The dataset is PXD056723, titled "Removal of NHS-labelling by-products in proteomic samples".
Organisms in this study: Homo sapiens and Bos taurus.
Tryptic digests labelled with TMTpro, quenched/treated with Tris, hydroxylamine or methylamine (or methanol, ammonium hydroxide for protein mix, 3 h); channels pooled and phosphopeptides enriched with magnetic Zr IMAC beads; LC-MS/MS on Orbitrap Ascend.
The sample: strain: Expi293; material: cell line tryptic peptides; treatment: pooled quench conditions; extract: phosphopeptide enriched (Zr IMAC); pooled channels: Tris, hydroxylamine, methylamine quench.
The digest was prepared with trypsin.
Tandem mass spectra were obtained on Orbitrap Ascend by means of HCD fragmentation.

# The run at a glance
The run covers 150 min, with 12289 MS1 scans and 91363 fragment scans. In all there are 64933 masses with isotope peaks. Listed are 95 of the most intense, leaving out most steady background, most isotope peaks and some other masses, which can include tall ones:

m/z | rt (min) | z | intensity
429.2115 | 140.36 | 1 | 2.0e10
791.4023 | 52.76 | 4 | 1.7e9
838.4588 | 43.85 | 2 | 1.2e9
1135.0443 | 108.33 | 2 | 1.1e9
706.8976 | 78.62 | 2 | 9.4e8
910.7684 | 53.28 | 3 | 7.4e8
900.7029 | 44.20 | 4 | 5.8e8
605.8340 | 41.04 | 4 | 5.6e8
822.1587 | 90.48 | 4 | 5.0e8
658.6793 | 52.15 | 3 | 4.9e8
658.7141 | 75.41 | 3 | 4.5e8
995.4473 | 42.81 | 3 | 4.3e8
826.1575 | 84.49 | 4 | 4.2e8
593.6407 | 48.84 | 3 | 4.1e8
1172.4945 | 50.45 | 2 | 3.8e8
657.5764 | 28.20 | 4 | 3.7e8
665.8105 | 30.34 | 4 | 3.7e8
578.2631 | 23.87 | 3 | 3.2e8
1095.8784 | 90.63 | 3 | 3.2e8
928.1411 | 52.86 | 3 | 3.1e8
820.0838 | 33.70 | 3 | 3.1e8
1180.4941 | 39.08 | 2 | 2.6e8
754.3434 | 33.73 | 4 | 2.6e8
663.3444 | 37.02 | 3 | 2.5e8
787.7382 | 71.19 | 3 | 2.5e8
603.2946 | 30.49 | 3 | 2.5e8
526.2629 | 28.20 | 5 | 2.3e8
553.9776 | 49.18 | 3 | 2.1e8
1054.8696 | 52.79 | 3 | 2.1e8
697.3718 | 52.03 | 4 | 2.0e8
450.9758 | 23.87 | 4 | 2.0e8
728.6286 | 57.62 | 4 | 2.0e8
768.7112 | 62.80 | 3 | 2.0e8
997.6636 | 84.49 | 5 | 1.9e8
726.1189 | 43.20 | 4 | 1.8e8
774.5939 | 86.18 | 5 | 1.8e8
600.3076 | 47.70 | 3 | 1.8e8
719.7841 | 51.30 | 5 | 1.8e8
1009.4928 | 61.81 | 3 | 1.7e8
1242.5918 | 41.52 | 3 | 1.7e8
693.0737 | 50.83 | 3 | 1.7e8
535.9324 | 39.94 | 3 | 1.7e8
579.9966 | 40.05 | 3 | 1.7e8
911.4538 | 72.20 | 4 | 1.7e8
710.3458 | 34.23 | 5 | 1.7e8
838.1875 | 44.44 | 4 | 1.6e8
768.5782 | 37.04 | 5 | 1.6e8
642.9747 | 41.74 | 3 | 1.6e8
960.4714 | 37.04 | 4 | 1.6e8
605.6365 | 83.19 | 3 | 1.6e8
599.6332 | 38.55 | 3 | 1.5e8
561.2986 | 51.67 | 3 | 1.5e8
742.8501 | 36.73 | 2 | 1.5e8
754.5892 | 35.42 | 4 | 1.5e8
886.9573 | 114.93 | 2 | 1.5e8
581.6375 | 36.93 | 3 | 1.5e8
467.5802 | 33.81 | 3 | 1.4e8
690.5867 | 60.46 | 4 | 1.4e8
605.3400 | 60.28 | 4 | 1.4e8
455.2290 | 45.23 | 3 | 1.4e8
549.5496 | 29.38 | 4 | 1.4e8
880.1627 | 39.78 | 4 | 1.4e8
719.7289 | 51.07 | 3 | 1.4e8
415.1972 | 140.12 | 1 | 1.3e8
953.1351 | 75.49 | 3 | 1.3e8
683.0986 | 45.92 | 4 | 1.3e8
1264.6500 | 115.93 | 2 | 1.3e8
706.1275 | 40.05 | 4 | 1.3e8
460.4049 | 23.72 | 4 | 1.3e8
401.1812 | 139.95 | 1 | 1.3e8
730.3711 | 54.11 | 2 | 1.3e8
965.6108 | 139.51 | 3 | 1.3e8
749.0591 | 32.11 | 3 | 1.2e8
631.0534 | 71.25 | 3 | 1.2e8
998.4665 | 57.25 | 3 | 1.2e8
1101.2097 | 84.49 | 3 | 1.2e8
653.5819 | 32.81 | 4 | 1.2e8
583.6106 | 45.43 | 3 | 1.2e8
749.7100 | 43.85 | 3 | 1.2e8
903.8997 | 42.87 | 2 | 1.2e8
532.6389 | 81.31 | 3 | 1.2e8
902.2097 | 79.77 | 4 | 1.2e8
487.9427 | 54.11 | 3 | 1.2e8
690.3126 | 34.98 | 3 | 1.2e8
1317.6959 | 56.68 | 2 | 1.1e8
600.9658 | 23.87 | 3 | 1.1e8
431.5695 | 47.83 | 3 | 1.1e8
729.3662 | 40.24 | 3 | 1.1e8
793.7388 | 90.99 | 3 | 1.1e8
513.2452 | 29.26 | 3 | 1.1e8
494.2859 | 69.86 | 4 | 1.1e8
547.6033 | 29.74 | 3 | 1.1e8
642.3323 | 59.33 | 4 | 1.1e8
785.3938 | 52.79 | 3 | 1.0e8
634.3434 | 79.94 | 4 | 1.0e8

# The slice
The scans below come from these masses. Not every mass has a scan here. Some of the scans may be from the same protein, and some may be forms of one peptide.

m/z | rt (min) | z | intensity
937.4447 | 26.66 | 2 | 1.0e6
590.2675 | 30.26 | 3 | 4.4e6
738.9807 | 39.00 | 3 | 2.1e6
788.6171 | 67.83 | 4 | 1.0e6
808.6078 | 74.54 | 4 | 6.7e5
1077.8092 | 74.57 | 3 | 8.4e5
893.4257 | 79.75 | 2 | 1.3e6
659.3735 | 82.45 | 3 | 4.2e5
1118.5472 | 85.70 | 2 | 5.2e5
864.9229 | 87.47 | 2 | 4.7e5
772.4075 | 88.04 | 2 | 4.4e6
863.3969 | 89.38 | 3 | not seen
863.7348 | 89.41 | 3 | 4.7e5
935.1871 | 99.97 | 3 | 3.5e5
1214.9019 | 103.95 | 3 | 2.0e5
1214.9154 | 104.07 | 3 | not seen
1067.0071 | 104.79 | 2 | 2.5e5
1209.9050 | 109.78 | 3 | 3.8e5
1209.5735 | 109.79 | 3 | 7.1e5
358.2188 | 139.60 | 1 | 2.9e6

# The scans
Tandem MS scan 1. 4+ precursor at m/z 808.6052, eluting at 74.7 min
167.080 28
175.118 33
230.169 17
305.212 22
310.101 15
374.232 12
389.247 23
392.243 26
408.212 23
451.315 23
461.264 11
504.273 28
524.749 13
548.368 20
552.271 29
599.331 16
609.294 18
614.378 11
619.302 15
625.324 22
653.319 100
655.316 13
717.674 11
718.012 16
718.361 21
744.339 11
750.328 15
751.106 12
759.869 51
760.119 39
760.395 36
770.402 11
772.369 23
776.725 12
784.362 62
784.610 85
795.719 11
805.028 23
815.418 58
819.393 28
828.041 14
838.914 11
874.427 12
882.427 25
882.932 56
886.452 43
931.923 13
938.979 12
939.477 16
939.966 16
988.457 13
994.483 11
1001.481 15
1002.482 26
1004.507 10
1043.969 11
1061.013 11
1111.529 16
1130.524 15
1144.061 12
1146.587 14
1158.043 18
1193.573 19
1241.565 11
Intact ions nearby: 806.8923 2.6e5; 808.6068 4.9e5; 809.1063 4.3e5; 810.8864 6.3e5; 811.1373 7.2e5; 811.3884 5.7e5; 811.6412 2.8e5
Possible sequences:
1. [TMTpro]-SC[Carbamidomethyl]TPS[Phospho]PDQISHRAS[Phospho]LEDAPVDDLTR	85%
2. [TMTpro]-SC[Carbamidomethyl]TPS[Phospho]PDQIS[Phospho]HRASLEDAPVDDLTR	15%
Protein: Zinc finger CCCH-type antiviral protein 1 (ZC3HAV1, Q7Z2W4)
Annotated peaks (first sequence): 175.118 -> y1; 305.212 -> intact tag; 389.247 -> y3; 392.243 -> b1; 408.212 -> y7++; 504.273 -> y4; 552.271 -> b2; 619.302 -> y5; 625.324 -> a3; 653.319 -> b3; 718.361 -> y6; 815.418 -> y7; 819.393 -> b5-H3PO4; 838.914 -> y15-H3PO4++; 882.427 -> y16-H3PO4++; 886.452 -> y8; 938.979 -> y17-H3PO4++; 939.477 -> y17-H3PO4++ 13C; 1001.481 -> y9; 1130.524 -> y10

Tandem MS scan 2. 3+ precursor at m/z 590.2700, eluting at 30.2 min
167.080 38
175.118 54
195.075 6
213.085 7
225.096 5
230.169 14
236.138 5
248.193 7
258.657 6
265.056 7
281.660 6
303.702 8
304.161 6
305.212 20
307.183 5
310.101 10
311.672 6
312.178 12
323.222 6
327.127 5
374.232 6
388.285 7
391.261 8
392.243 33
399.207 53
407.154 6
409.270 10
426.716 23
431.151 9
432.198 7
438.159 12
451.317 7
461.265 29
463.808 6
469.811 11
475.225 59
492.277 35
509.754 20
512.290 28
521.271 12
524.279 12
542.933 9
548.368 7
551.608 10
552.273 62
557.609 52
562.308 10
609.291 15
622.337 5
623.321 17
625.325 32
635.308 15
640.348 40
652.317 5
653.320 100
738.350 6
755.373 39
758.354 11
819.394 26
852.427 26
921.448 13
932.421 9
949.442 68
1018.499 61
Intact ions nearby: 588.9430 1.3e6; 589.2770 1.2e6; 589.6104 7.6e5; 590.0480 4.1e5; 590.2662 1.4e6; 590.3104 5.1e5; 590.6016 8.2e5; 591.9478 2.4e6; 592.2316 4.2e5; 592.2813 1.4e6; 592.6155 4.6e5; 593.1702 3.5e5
Against scan 1, this peptide measures about 1462.60 Da lighter. The peaks in common include that scan's b1, b2, b3 and y1.
Possible sequences:
1. [TMTpro]-SC[Carbamidomethyl]TPS[Phospho]PDQISHR	99%
Protein: Zinc finger CCCH-type antiviral protein 1 (ZC3HAV1, Q7Z2W4)
Annotated peaks: 175.118 -> y1; 213.085 -> internal-PD; 225.096 -> internal-SH; 265.056 -> internal-PS[Phospho]; 305.212 -> intact tag; 311.672 -> y5-H2O++; 312.178 -> y2; 392.243 -> b1; 399.207 -> y3; 426.716 -> y7++; 509.754 -> y9-H3PO4++; 512.290 -> y4; 524.279 -> a2; 552.273 -> b2; 557.609 -> precursor-H3PO4+++; 622.337 -> y5-H2O; 623.321 -> y5-NH3; 625.325 -> a3; 635.308 -> b3-H2O; 640.348 -> y5; 653.320 -> b3; 738.350 -> y6-NH3; 755.373 -> y6; 819.394 -> b5-H3PO4; 852.427 -> y7; 921.448 -> y8-H3PO4; 1018.499 -> y9-H3PO4

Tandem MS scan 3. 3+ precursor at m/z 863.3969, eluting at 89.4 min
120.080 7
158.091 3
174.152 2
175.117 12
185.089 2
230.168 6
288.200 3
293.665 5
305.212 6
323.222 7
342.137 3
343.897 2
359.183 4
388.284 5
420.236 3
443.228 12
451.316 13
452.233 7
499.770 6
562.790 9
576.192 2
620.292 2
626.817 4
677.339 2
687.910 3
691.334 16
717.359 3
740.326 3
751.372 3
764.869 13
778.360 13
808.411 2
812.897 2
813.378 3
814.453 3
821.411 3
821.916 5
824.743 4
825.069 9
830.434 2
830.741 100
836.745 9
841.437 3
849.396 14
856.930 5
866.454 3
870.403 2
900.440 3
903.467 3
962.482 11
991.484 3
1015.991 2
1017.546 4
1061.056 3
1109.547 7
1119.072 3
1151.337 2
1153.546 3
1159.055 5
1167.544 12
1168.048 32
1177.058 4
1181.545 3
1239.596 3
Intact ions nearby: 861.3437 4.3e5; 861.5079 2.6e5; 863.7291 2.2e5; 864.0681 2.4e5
Possible sequences:
1. [TMTpro]-DRFFQGS[Phospho]QEFLASASASAER	99%
Protein: Zinc finger CCCH-type antiviral protein 1 (ZC3HAV1, Q7Z2W4)
Annotated peaks: 120.080 -> imm F; 158.091 -> y1-NH3; 175.117 -> y1; 305.212 -> intact tag; 420.236 -> b1; 499.770 -> b5++; 562.790 -> b7-H3PO4++; 620.292 -> y6; 626.817 -> b8-H3PO4++; 691.334 -> y7; 740.326 -> b9++; 764.869 -> b10-H3PO4++; 778.360 -> y8; 821.411 -> b11-H3PO4++; 821.916 -> b11-H3PO4++ 13C; 830.741 -> precursor-H3PO4+++; 849.396 -> y9; 856.930 -> b12-H3PO4++; 870.403 -> b11++; 900.440 -> b13-H3PO4++; 962.482 -> y10; 1109.547 -> y11

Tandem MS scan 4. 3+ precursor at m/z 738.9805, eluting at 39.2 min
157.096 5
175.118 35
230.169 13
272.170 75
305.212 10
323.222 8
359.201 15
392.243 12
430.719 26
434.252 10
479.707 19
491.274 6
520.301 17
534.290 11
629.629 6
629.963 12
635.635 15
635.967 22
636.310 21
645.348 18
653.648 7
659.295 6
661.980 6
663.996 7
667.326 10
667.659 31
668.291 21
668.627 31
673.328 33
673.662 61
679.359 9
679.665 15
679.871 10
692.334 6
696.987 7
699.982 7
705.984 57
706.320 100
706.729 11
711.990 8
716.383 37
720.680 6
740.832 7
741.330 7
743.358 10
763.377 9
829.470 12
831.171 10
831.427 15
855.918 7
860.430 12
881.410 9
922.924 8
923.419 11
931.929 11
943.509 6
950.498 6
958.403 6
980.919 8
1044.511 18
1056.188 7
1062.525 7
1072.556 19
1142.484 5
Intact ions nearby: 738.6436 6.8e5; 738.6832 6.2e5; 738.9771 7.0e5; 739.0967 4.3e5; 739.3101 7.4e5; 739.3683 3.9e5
Possible sequences: no confident match

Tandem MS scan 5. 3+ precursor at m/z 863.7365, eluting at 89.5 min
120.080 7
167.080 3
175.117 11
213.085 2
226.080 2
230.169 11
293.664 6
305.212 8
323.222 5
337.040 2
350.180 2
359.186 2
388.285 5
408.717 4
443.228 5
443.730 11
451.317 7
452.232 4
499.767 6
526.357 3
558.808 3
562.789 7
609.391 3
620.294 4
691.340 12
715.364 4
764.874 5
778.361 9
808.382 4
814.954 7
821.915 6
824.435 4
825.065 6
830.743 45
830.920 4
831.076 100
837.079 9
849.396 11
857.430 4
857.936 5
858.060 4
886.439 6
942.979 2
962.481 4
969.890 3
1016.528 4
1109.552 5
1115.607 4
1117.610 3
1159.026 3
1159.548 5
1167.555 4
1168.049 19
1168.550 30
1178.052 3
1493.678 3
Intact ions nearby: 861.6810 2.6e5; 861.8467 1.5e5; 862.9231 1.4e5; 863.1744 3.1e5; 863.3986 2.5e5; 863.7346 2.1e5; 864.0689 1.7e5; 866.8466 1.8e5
Possible sequences:
1. [TMTpro]-DRFFQGS[Phospho]QEFLASASASAER selected as M+1	85%
Protein: Zinc finger CCCH-type antiviral protein 1 (ZC3HAV1, Q7Z2W4)
Annotated peaks: 120.080 -> imm F; 175.117 -> y1; 305.212 -> intact tag; 499.767 -> b5++; 562.789 -> b7-H3PO4++; 620.294 -> y6; 764.874 -> b10-H3PO4++; 778.361 -> y8; 830.743 -> precursor-H3PO4+++; 831.076 -> precursor-H3PO4+++ 13C; 849.396 -> y9; 962.481 -> y10; 1109.552 -> y11

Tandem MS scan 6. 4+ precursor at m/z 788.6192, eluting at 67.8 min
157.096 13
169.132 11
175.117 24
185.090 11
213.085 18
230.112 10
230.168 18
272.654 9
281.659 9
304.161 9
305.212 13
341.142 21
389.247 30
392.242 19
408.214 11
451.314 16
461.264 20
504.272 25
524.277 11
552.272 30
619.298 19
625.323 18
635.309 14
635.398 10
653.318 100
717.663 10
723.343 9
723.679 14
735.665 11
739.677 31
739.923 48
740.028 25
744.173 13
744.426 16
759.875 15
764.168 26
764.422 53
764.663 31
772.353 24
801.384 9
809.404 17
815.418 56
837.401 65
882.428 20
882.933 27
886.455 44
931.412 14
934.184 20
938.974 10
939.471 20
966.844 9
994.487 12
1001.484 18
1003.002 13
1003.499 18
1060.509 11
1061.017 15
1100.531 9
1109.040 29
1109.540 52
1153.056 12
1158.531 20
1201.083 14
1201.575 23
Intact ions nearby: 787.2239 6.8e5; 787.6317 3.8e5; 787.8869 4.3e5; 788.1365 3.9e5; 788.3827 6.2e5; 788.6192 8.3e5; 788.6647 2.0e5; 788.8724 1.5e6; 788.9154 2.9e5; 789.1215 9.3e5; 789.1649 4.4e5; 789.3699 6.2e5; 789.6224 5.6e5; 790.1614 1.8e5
Relative to scan 1, the neutral mass is about 79.94 Da lighter. The peaks in common include scan 1's y1, y3, y4, y5, y7, y7++, y8 and y9.
Possible sequences:
1. [TMTpro]-SC[Carbamidomethyl]TPSPDQISHRAS[Phospho]LEDAPVDDLTR	55%
2. [TMTpro]-SC[Carbamidomethyl]TPSPDQIS[Phospho]HRASLEDAPVDDLTR	45%
Protein: Zinc finger CCCH-type antiviral protein 1 (ZC3HAV1, Q7Z2W4)
Annotated peaks (first sequence): 157.096 -> internal-PS-CO; 175.117 -> y1; 185.090 -> internal-PS; 213.085 -> internal-PD; 305.212 -> intact tag; 341.142 -> internal-PDQ; 389.247 -> y3; 392.242 -> b1; 408.214 -> y7++; 504.272 -> y4; 524.277 -> a2; 552.272 -> b2; 619.298 -> y5; 625.323 -> a3; 635.309 -> b3-H2O; 653.318 -> b3; 717.663 -> b16+++; 772.353 -> y20+++; 809.404 -> a5; 815.418 -> y7; 837.401 -> b5; 882.428 -> y16-H3PO4++; 882.933 -> y16-H3PO4++ 13C; 886.455 -> y8; 931.412 -> y16++; 938.974 -> y17-H3PO4++; 939.471 -> y17-H3PO4++ 13C; 1001.484 -> y9; 1003.002 -> y18-H3PO4++; 1003.499 -> y18-H3PO4++ 13C; 1060.509 -> y19-H3PO4++; 1061.017 -> y19-H3PO4++ 13C; 1109.040 -> y20-H3PO4++; 1109.540 -> y20-H3PO4++ 13C; 1201.083 -> y22-H3PO4++; 1201.575 -> y22-H3PO4++ 13C

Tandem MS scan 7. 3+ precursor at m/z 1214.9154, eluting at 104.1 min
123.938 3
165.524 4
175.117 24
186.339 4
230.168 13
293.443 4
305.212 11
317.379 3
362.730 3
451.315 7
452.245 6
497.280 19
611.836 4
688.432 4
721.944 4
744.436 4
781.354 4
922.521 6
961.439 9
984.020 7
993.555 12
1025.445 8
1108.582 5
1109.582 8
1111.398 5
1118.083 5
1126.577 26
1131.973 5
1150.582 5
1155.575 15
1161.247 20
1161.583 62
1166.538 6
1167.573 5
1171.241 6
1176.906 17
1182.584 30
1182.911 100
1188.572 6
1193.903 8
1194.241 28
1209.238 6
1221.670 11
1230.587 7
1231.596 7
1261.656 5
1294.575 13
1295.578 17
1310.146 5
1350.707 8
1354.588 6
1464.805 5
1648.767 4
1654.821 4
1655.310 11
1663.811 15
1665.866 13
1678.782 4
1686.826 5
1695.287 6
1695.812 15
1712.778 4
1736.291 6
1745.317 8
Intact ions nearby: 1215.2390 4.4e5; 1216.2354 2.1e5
Possible sequences:
1. [TMTpro]-M[Oxidation]TNNEDSLS[Phospho]PTSSTLSNLELDAAEK[TMTpro]DR	45%
2. [TMTpro]-M[Oxidation]TNNEDS[Phospho]LSPTSSTLSNLELDAAEK[TMTpro]DR	15%
3. [TMTpro]-M[Oxidation]TNNEDSLSPTSSTLS[Phospho]NLELDAAEK[TMTpro]DR	10%
4. [TMTpro]-M[Oxidation]TNNEDSLSPTSS[Phospho]TLSNLELDAAEK[TMTpro]DR	5%
Protein: Myocardin-related transcription factor B (MRTFB, Q9ULH7), if the peptide is right
Annotated peaks (first sequence): 175.117 -> y1; 305.212 -> intact tag; 452.245 -> b1; 497.280 -> y6++; 922.521 -> y5; 993.555 -> y6; 1025.445 -> b6; 1108.582 -> y7; 1209.238 -> precursor-NH3+++; 1221.670 -> y8; 1294.575 -> b9-H3PO4; 1295.578 -> b9-H3PO4 13C; 1350.707 -> y9

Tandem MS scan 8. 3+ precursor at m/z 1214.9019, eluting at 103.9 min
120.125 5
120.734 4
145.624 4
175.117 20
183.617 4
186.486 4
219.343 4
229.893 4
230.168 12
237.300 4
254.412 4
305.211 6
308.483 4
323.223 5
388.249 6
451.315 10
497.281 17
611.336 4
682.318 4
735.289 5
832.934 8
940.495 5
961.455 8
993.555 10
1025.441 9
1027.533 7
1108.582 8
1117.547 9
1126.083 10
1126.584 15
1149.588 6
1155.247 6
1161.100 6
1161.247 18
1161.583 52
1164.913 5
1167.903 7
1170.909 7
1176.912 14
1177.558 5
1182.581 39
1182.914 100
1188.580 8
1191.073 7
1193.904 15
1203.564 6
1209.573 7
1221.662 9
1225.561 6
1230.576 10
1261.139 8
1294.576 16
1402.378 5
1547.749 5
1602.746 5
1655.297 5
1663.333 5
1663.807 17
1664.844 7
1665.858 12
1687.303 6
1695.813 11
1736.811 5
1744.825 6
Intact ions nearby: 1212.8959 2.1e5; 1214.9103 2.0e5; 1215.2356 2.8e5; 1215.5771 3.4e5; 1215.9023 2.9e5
Possible sequences:
1. [TMTpro]-M[Oxidation]TNNEDSLS[Phospho]PTSSTLSNLELDAAEK[TMTpro]DR	80%
Protein: Myocardin-related transcription factor B (MRTFB, Q9ULH7), if the peptide is right
Annotated peaks: 175.117 -> y1; 305.211 -> intact tag; 497.281 -> y6++; 611.336 -> y8++; 832.934 -> y12++; 993.555 -> y6; 1025.441 -> b6; 1108.582 -> y7; 1126.083 -> y18++; 1126.584 -> y18++ 13C; 1209.573 -> y19++; 1221.662 -> y8; 1225.561 -> b8; 1294.576 -> b9-H3PO4

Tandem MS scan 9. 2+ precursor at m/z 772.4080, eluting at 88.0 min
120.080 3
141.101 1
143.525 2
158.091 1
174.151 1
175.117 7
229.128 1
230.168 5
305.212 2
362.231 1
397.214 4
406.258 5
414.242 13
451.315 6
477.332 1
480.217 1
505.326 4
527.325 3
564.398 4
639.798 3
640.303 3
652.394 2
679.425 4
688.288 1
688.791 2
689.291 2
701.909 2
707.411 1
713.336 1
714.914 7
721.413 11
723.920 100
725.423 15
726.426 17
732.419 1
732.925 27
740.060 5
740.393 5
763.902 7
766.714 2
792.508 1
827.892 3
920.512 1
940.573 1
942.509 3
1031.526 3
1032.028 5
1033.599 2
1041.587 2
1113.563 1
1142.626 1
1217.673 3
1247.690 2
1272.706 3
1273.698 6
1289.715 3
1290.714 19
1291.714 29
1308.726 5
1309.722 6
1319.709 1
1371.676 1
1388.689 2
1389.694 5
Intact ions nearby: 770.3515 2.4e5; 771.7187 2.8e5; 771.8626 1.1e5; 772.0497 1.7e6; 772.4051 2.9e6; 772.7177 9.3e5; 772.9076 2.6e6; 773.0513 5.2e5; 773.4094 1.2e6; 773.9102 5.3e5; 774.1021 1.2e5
Possible sequences:
1. [TMTpro]-TVFS[Phospho]PTLPAAR	99%
Protein: Zinc finger CCCH-type antiviral protein 1 (ZC3HAV1, Q7Z2W4)
Annotated peaks: 120.080 -> imm F; 158.091 -> y1-NH3; 175.117 -> y1; 229.128 -> y2-NH3; 305.212 -> intact tag; 397.214 -> y4-NH3; 406.258 -> b1; 414.242 -> y4; 477.332 -> a2; 505.326 -> b2; 527.325 -> y5; 652.394 -> b3; 707.411 -> y7-H2O; 721.413 -> b4-H3PO4; 725.423 -> y7

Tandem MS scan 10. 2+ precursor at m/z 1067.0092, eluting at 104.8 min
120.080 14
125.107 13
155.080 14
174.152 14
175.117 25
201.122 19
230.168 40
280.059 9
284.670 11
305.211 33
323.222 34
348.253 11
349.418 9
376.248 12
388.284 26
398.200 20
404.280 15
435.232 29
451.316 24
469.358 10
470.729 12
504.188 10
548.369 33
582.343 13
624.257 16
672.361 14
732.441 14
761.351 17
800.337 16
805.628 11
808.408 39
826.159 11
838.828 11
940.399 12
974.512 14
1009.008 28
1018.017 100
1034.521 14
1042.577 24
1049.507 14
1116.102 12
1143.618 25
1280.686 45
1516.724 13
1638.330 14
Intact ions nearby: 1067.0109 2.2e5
Possible sequences: unidentified

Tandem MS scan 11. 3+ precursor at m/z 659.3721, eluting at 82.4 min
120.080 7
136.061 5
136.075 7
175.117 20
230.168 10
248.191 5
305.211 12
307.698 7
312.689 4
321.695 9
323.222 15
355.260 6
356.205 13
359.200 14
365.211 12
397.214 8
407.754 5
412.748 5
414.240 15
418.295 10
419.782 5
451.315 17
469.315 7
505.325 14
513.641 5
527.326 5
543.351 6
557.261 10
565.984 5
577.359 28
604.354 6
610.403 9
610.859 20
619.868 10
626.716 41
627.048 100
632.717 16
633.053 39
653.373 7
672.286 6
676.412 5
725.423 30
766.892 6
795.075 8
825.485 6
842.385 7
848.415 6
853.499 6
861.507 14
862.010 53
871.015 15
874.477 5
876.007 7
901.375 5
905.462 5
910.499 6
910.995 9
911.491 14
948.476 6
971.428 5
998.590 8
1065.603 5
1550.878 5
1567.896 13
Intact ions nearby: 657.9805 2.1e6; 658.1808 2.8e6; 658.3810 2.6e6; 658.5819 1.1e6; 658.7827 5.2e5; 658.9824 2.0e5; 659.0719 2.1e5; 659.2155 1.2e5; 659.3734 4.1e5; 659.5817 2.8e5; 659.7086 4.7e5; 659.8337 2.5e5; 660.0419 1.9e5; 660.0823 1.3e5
Compared with scan 9, the neutral mass is about 432.29 Da heavier. Shared peaks include scan 9's y1, y4, y5 and y7.
Possible sequences:
1. [TMTpro]-K[TMTpro]TVFS[Phospho]PTLPAAR	99%
Protein: Zinc finger CCCH-type antiviral protein 1 (ZC3HAV1, Q7Z2W4)
Annotated peaks: 120.080 -> imm F; 175.117 -> y1; 305.211 -> intact tag; 397.214 -> y4-NH3; 414.240 -> y4; 419.782 -> b2++; 469.315 -> b3++; 527.326 -> y5; 577.359 -> b5-H3PO4++; 626.716 -> precursor-H3PO4+++; 653.373 -> precursor-H2O+++; 676.412 -> b7-H3PO4++; 725.423 -> y7

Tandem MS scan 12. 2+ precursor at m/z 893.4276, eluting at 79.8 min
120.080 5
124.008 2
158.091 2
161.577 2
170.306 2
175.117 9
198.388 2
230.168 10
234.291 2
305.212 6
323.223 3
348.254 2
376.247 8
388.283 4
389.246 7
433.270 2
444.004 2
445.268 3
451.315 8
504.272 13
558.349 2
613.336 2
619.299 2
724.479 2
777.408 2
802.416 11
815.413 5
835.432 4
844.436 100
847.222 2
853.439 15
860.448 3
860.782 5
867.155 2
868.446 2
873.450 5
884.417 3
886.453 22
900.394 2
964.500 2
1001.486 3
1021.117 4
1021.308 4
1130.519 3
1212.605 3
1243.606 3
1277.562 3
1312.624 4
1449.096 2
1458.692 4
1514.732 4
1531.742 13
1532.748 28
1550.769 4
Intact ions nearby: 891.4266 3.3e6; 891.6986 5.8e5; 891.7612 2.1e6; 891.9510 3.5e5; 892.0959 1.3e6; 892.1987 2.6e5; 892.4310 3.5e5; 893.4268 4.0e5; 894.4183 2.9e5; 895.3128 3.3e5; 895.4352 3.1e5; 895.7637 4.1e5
Relative to scan 1, the neutral mass is about 1445.55 Da lighter. Recurring here: that scan's y1, y3, y4, y5, y7, y8, y9 and y10.
Possible sequences:
1. [TMTpro]-AS[Phospho]LEDAPVDDLTR	99%
Protein: Zinc finger CCCH-type antiviral protein 1 (ZC3HAV1, Q7Z2W4)
Annotated peaks: 158.091 -> y1-NH3; 175.117 -> y1; 305.212 -> intact tag; 348.254 -> a1; 376.247 -> b1; 389.246 -> y3; 445.268 -> b2-H3PO4; 504.272 -> y4; 558.349 -> b3-H3PO4; 619.299 -> y5; 802.416 -> b5-H3PO4; 815.413 -> y7; 844.436 -> precursor-H3PO4++; 868.446 -> y8-H2O; 873.450 -> b6-H3PO4; 884.417 -> precursor-H2O++; 886.453 -> y8; 900.394 -> b5; 1001.486 -> y9; 1130.519 -> y10; 1243.606 -> y11; 1312.624 -> y12-H3PO4

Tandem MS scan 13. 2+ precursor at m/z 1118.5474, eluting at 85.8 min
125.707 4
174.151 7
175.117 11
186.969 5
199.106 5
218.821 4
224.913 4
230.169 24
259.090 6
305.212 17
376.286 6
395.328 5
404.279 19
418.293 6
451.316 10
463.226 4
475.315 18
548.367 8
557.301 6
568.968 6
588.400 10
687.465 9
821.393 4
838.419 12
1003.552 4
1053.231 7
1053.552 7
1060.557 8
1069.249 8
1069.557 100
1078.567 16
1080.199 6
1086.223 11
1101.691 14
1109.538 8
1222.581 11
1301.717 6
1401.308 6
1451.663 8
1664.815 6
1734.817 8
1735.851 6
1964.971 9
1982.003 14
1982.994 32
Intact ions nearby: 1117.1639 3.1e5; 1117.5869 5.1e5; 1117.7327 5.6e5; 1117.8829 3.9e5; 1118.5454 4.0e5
Possible sequences:
1. [TMTpro]-VALVNDSLS[Phospho]DVTSTTSSR	65%
2. [TMTpro]-VALVNDS[Phospho]LSDVTSTTSSR	20%
Protein: Zinc finger CCCH-type antiviral protein 1 (ZC3HAV1, Q7Z2W4)
Annotated peaks (first sequence): 175.117 -> y1; 305.212 -> intact tag; 376.286 -> a1; 404.279 -> b1; 475.315 -> b2; 588.400 -> b3; 687.465 -> b4; 821.393 -> y8-NH3; 838.419 -> y8; 1069.557 -> precursor-H3PO4++; 1109.538 -> precursor-H2O++; 1222.581 -> y12-H3PO4

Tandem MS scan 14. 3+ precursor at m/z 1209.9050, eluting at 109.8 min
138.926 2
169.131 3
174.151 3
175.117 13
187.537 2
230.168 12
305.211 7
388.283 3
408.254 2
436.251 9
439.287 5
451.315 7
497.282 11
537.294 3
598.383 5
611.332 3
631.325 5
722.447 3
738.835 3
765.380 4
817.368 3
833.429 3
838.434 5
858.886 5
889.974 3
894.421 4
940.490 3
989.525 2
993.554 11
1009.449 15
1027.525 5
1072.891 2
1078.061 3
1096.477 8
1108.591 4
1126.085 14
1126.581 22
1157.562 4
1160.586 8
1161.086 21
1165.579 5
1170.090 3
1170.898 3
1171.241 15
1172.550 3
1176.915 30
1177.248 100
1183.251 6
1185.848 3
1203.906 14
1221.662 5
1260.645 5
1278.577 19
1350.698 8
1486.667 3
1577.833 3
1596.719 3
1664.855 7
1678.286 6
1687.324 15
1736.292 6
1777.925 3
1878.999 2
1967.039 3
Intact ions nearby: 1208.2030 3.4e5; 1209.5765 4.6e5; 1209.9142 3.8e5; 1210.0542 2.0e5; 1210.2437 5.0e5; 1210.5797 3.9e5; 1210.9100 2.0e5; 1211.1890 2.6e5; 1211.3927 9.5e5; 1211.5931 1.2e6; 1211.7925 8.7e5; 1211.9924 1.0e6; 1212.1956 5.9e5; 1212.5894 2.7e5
Possible sequences:
1. [TMTpro]-MTNNEDSLS[Phospho]PTSSTLSNLELDAAEK[TMTpro]DR selected as M+1	98%
Protein: Myocardin-related transcription factor B (MRTFB, Q9ULH7)
Annotated peaks: 175.117 -> y1; 305.211 -> intact tag; 408.254 -> a1; 436.251 -> b1; 497.282 -> y6++; 537.294 -> b2; 611.332 -> y8++; 722.447 -> y3; 765.380 -> b4; 894.421 -> b5; 993.554 -> y6; 1009.449 -> b6; 1096.477 -> b7; 1108.591 -> y7; 1126.085 -> y18++; 1126.581 -> y18++ 13C; 1160.586 -> y19-H3PO4++; 1161.086 -> y19-H3PO4++ 13C; 1176.915 -> precursor-H3PO4+++; 1177.248 -> precursor-H3PO4+++ 13C; 1203.906 -> precursor-NH3+++; 1221.662 -> y8; 1260.645 -> y21-H3PO4++; 1278.577 -> b9-H3PO4; 1350.698 -> y9; 1577.833 -> y11; 1664.855 -> y12; 1777.925 -> y13; 1878.999 -> y14

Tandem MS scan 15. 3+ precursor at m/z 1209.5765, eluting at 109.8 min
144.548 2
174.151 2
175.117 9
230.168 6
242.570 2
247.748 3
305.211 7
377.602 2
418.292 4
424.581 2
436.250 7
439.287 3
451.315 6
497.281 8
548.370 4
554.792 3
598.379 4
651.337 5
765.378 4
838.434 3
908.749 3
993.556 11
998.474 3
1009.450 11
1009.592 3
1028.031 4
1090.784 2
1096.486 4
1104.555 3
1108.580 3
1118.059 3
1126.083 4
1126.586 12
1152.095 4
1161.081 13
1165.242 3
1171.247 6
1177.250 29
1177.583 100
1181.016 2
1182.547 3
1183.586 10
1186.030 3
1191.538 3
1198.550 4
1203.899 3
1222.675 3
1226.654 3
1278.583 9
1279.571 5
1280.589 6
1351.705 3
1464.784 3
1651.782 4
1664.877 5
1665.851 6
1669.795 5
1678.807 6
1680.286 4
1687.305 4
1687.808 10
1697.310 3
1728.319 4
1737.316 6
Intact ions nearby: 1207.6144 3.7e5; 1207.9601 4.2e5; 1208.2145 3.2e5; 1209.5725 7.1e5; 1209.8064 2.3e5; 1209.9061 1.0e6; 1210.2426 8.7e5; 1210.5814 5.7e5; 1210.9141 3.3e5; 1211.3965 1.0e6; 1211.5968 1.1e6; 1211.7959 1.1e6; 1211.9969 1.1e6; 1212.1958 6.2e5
Possible sequences:
1. [TMTpro]-MTNNEDSLS[Phospho]PTSSTLSNLELDAAEK[TMTpro]DR	85%
Protein: Myocardin-related transcription factor B (MRTFB, Q9ULH7)
Annotated peaks: 175.117 -> y1; 305.211 -> intact tag; 436.250 -> b1; 497.281 -> y6++; 554.792 -> y7++; 651.337 -> b3; 765.378 -> b4; 993.556 -> y6; 1009.450 -> b6; 1096.486 -> b7; 1108.580 -> y7; 1126.083 -> y18++; 1191.538 -> b8-H2O; 1203.899 -> precursor-NH3+++; 1278.583 -> b9-H3PO4; 1664.877 -> y12

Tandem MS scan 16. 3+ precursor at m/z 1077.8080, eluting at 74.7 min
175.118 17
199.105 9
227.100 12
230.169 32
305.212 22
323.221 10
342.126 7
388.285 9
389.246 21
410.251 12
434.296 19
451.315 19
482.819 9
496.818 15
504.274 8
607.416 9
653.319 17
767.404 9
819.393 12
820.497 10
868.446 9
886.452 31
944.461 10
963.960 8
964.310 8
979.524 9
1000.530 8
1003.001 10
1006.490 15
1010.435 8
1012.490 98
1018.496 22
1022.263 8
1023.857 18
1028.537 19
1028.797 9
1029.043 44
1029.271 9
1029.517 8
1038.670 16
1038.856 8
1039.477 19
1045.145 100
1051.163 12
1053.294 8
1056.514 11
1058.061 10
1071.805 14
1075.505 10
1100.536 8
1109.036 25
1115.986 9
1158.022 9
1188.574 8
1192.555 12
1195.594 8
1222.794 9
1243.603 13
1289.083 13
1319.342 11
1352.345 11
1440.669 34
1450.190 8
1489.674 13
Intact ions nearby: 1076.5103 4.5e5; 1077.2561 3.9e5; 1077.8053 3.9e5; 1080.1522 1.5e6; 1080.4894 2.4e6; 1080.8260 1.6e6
Same neutral mass as scan 1, at another charge and at about the same time. Shared peaks include scan 1's b3, y1, y3, y4 and y8.
Possible sequences:
1. [TMTpro]-SC[Carbamidomethyl]TPS[Phospho]PDQISHRAS[Phospho]LEDAPVDDLTR	60%
2. [TMTpro]-SC[Carbamidomethyl]TPS[Phospho]PDQIS[Phospho]HRASLEDAPVDDLTR	25%
Protein: Zinc finger CCCH-type antiviral protein 1 (ZC3HAV1, Q7Z2W4)
Annotated peaks (first sequence): 175.118 -> y1; 305.212 -> intact tag; 389.246 -> y3; 504.274 -> y4; 653.319 -> b3; 819.393 -> b5-H3PO4; 868.446 -> y8-H2O; 886.452 -> y8; 1003.001 -> y18-H3PO4++; 1045.145 -> precursor-H3PO4+++; 1071.805 -> precursor-H2O+++; 1109.036 -> y20-H3PO4++; 1158.022 -> y20++; 1243.603 -> y11

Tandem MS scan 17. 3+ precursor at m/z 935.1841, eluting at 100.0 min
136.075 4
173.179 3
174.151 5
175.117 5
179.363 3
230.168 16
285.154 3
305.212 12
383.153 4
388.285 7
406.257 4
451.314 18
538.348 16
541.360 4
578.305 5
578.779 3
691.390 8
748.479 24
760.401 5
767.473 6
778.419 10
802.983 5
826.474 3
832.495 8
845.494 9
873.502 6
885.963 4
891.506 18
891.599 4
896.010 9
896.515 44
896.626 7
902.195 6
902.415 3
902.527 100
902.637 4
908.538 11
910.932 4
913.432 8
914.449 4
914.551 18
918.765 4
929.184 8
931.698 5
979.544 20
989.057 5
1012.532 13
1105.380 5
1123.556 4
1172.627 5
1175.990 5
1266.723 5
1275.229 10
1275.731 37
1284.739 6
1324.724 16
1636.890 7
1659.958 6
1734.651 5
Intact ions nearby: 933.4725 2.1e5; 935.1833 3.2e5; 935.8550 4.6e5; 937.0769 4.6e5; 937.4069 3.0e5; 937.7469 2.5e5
Possible sequences:
1. [TMTpro]-SGEISLPIK[TMTpro]EEPS[Phospho]PISK[TMTpro]	99%
Protein: Myocardin-related transcription factor B (MRTFB, Q9ULH7)
Annotated peaks: 305.212 -> intact tag; 451.314 -> y1; 538.348 -> y2; 578.305 -> b3; 691.390 -> b4; 748.479 -> y4; 767.473 -> b9++; 778.419 -> b5; 873.502 -> b6-H2O; 891.506 -> b6; 896.515 -> b11++; 902.527 -> precursor-H3PO4+++; 914.551 -> y6-H3PO4; 929.184 -> precursor-H2O+++; 979.544 -> b13-H3PO4++; 1012.532 -> y6; 1123.556 -> y7-H2O; 1172.627 -> y8-H3PO4

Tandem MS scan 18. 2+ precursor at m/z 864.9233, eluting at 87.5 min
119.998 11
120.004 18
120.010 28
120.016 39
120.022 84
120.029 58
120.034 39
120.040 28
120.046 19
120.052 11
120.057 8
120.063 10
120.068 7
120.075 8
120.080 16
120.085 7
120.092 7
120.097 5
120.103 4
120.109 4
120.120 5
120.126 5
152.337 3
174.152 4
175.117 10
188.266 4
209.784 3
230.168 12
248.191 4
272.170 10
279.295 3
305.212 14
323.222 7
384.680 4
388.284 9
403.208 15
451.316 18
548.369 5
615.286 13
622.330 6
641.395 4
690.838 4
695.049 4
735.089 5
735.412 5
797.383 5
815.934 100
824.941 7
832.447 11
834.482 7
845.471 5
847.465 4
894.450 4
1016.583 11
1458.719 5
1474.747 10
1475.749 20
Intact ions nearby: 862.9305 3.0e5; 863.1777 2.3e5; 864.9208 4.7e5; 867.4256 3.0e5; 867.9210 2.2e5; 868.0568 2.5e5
Possible sequences:
1. [TMTpro]-STELVLS[Phospho]PDMPR	99%
Protein: RB1-inducible coiled-coil protein 1 (RB1CC1, Q8TDY2)
Annotated peaks: 175.117 -> y1; 272.170 -> y2; 305.212 -> intact tag; 403.208 -> y3; 615.286 -> y5; 622.330 -> b3; 735.412 -> b4; 797.383 -> y7-H3PO4; 815.934 -> precursor-H3PO4++; 834.482 -> b5; 1016.583 -> b7-H3PO4

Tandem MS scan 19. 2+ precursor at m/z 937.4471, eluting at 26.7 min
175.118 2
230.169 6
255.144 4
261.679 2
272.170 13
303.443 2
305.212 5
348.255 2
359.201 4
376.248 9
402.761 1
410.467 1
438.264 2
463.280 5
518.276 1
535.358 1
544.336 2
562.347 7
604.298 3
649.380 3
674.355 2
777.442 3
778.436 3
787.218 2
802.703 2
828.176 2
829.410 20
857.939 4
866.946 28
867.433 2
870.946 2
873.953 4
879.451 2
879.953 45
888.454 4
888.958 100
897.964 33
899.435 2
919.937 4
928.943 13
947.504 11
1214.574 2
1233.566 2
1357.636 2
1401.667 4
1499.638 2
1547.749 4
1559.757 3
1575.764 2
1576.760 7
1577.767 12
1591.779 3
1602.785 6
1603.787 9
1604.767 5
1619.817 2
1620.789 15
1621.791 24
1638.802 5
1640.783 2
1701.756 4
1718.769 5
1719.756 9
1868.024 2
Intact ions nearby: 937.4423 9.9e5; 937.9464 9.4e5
Possible sequences:
1. [TMTpro]-ASVSQTS[Phospho]PQSASSPR	90%
2. [TMTpro]-ASVSQT[Phospho]SPQSASSPR	5%
Protein: RB1-inducible coiled-coil protein 1 (RB1CC1, Q8TDY2)
Annotated peaks (first sequence): 175.118 -> y1; 255.144 -> y2-NH3; 272.170 -> y2; 305.212 -> intact tag; 348.255 -> a1; 359.201 -> y3; 376.248 -> b1; 463.280 -> b2; 544.336 -> b3-H2O; 562.347 -> b3; 604.298 -> y6; 649.380 -> b4; 777.442 -> b5; 829.410 -> y8; 888.454 -> precursor-H3PO4++; 947.504 -> b7-H3PO4; 1214.574 -> y12-H3PO4

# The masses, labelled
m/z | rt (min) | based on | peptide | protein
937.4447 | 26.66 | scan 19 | [TMTpro]-ASVSQTS[Phospho]PQSASSPR (site uncertain) | RB1CC1
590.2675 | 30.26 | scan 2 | [TMTpro]-SC[Carbamidomethyl]TPS[Phospho]PDQISHR | ZC3HAV1
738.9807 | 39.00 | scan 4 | unknown | -
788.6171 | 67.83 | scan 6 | [TMTpro]-SC[Carbamidomethyl]TPSPDQISHRAS[Phospho]LEDAPVDDLTR (site uncertain) | ZC3HAV1
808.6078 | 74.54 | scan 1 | [TMTpro]-SC[Carbamidomethyl]TPS[Phospho]PDQISHRAS[Phospho]LEDAPVDDLTR (site uncertain) | ZC3HAV1
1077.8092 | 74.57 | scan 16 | [TMTpro]-SC[Carbamidomethyl]TPS[Phospho]PDQISHRAS[Phospho]LEDAPVDDLTR (site uncertain) | ZC3HAV1
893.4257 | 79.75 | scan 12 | [TMTpro]-AS[Phospho]LEDAPVDDLTR | ZC3HAV1
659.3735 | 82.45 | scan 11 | [TMTpro]-K[TMTpro]TVFS[Phospho]PTLPAAR | ZC3HAV1
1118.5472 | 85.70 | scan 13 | [TMTpro]-VALVNDSLS[Phospho]DVTSTTSSR (site uncertain) | ZC3HAV1
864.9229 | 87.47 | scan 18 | [TMTpro]-STELVLS[Phospho]PDMPR | RB1CC1
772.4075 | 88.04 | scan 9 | [TMTpro]-TVFS[Phospho]PTLPAAR | ZC3HAV1
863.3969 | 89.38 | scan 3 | [TMTpro]-DRFFQGS[Phospho]QEFLASASASAER | ZC3HAV1
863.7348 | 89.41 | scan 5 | [TMTpro]-DRFFQGS[Phospho]QEFLASASASAER selected as M+1 | ZC3HAV1
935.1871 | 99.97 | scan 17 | [TMTpro]-SGEISLPIK[TMTpro]EEPS[Phospho]PISK[TMTpro] | MRTFB
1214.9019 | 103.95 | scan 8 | [TMTpro]-M[Oxidation]TNNEDSLS[Phospho]PTSSTLSNLELDAAEK[TMTpro]DR (uncertain) | MRTFB, if the peptide is right
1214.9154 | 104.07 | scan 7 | [TMTpro]-M[Oxidation]TNNEDSLS[Phospho]PTSSTLSNLELDAAEK[TMTpro]DR (only a guess) | MRTFB, if the peptide is right
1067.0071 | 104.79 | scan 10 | unknown | -
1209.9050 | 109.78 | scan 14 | [TMTpro]-MTNNEDSLS[Phospho]PTSSTLSNLELDAAEK[TMTpro]DR selected as M+1 | MRTFB
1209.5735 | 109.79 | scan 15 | [TMTpro]-MTNNEDSLS[Phospho]PTSSTLSNLELDAAEK[TMTpro]DR | MRTFB
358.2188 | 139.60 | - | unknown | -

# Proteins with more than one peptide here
- Scans 1, 2, 3, 5, 6, 9, 11, 12, 13 and 16: 7 peptides of Zinc finger CCCH-type antiviral protein 1 (ZC3HAV1, Q7Z2W4). These scans cover residues 251-295, 374-385 and 486-503 of its 902 residues.
- Scans 14, 15 and 17: 2 peptides of Myocardin-related transcription factor B (MRTFB, Q9ULH7). These scans cover residues 535-561 and 909-925 of its 1088 residues. Scans 7 and 8 may belong here too.
- Scans 18 and 19: 2 peptides of RB1-inducible coiled-coil protein 1 (RB1CC1, Q8TDY2). These scans cover residues 237-248 and 641-655 of its 1594 residues.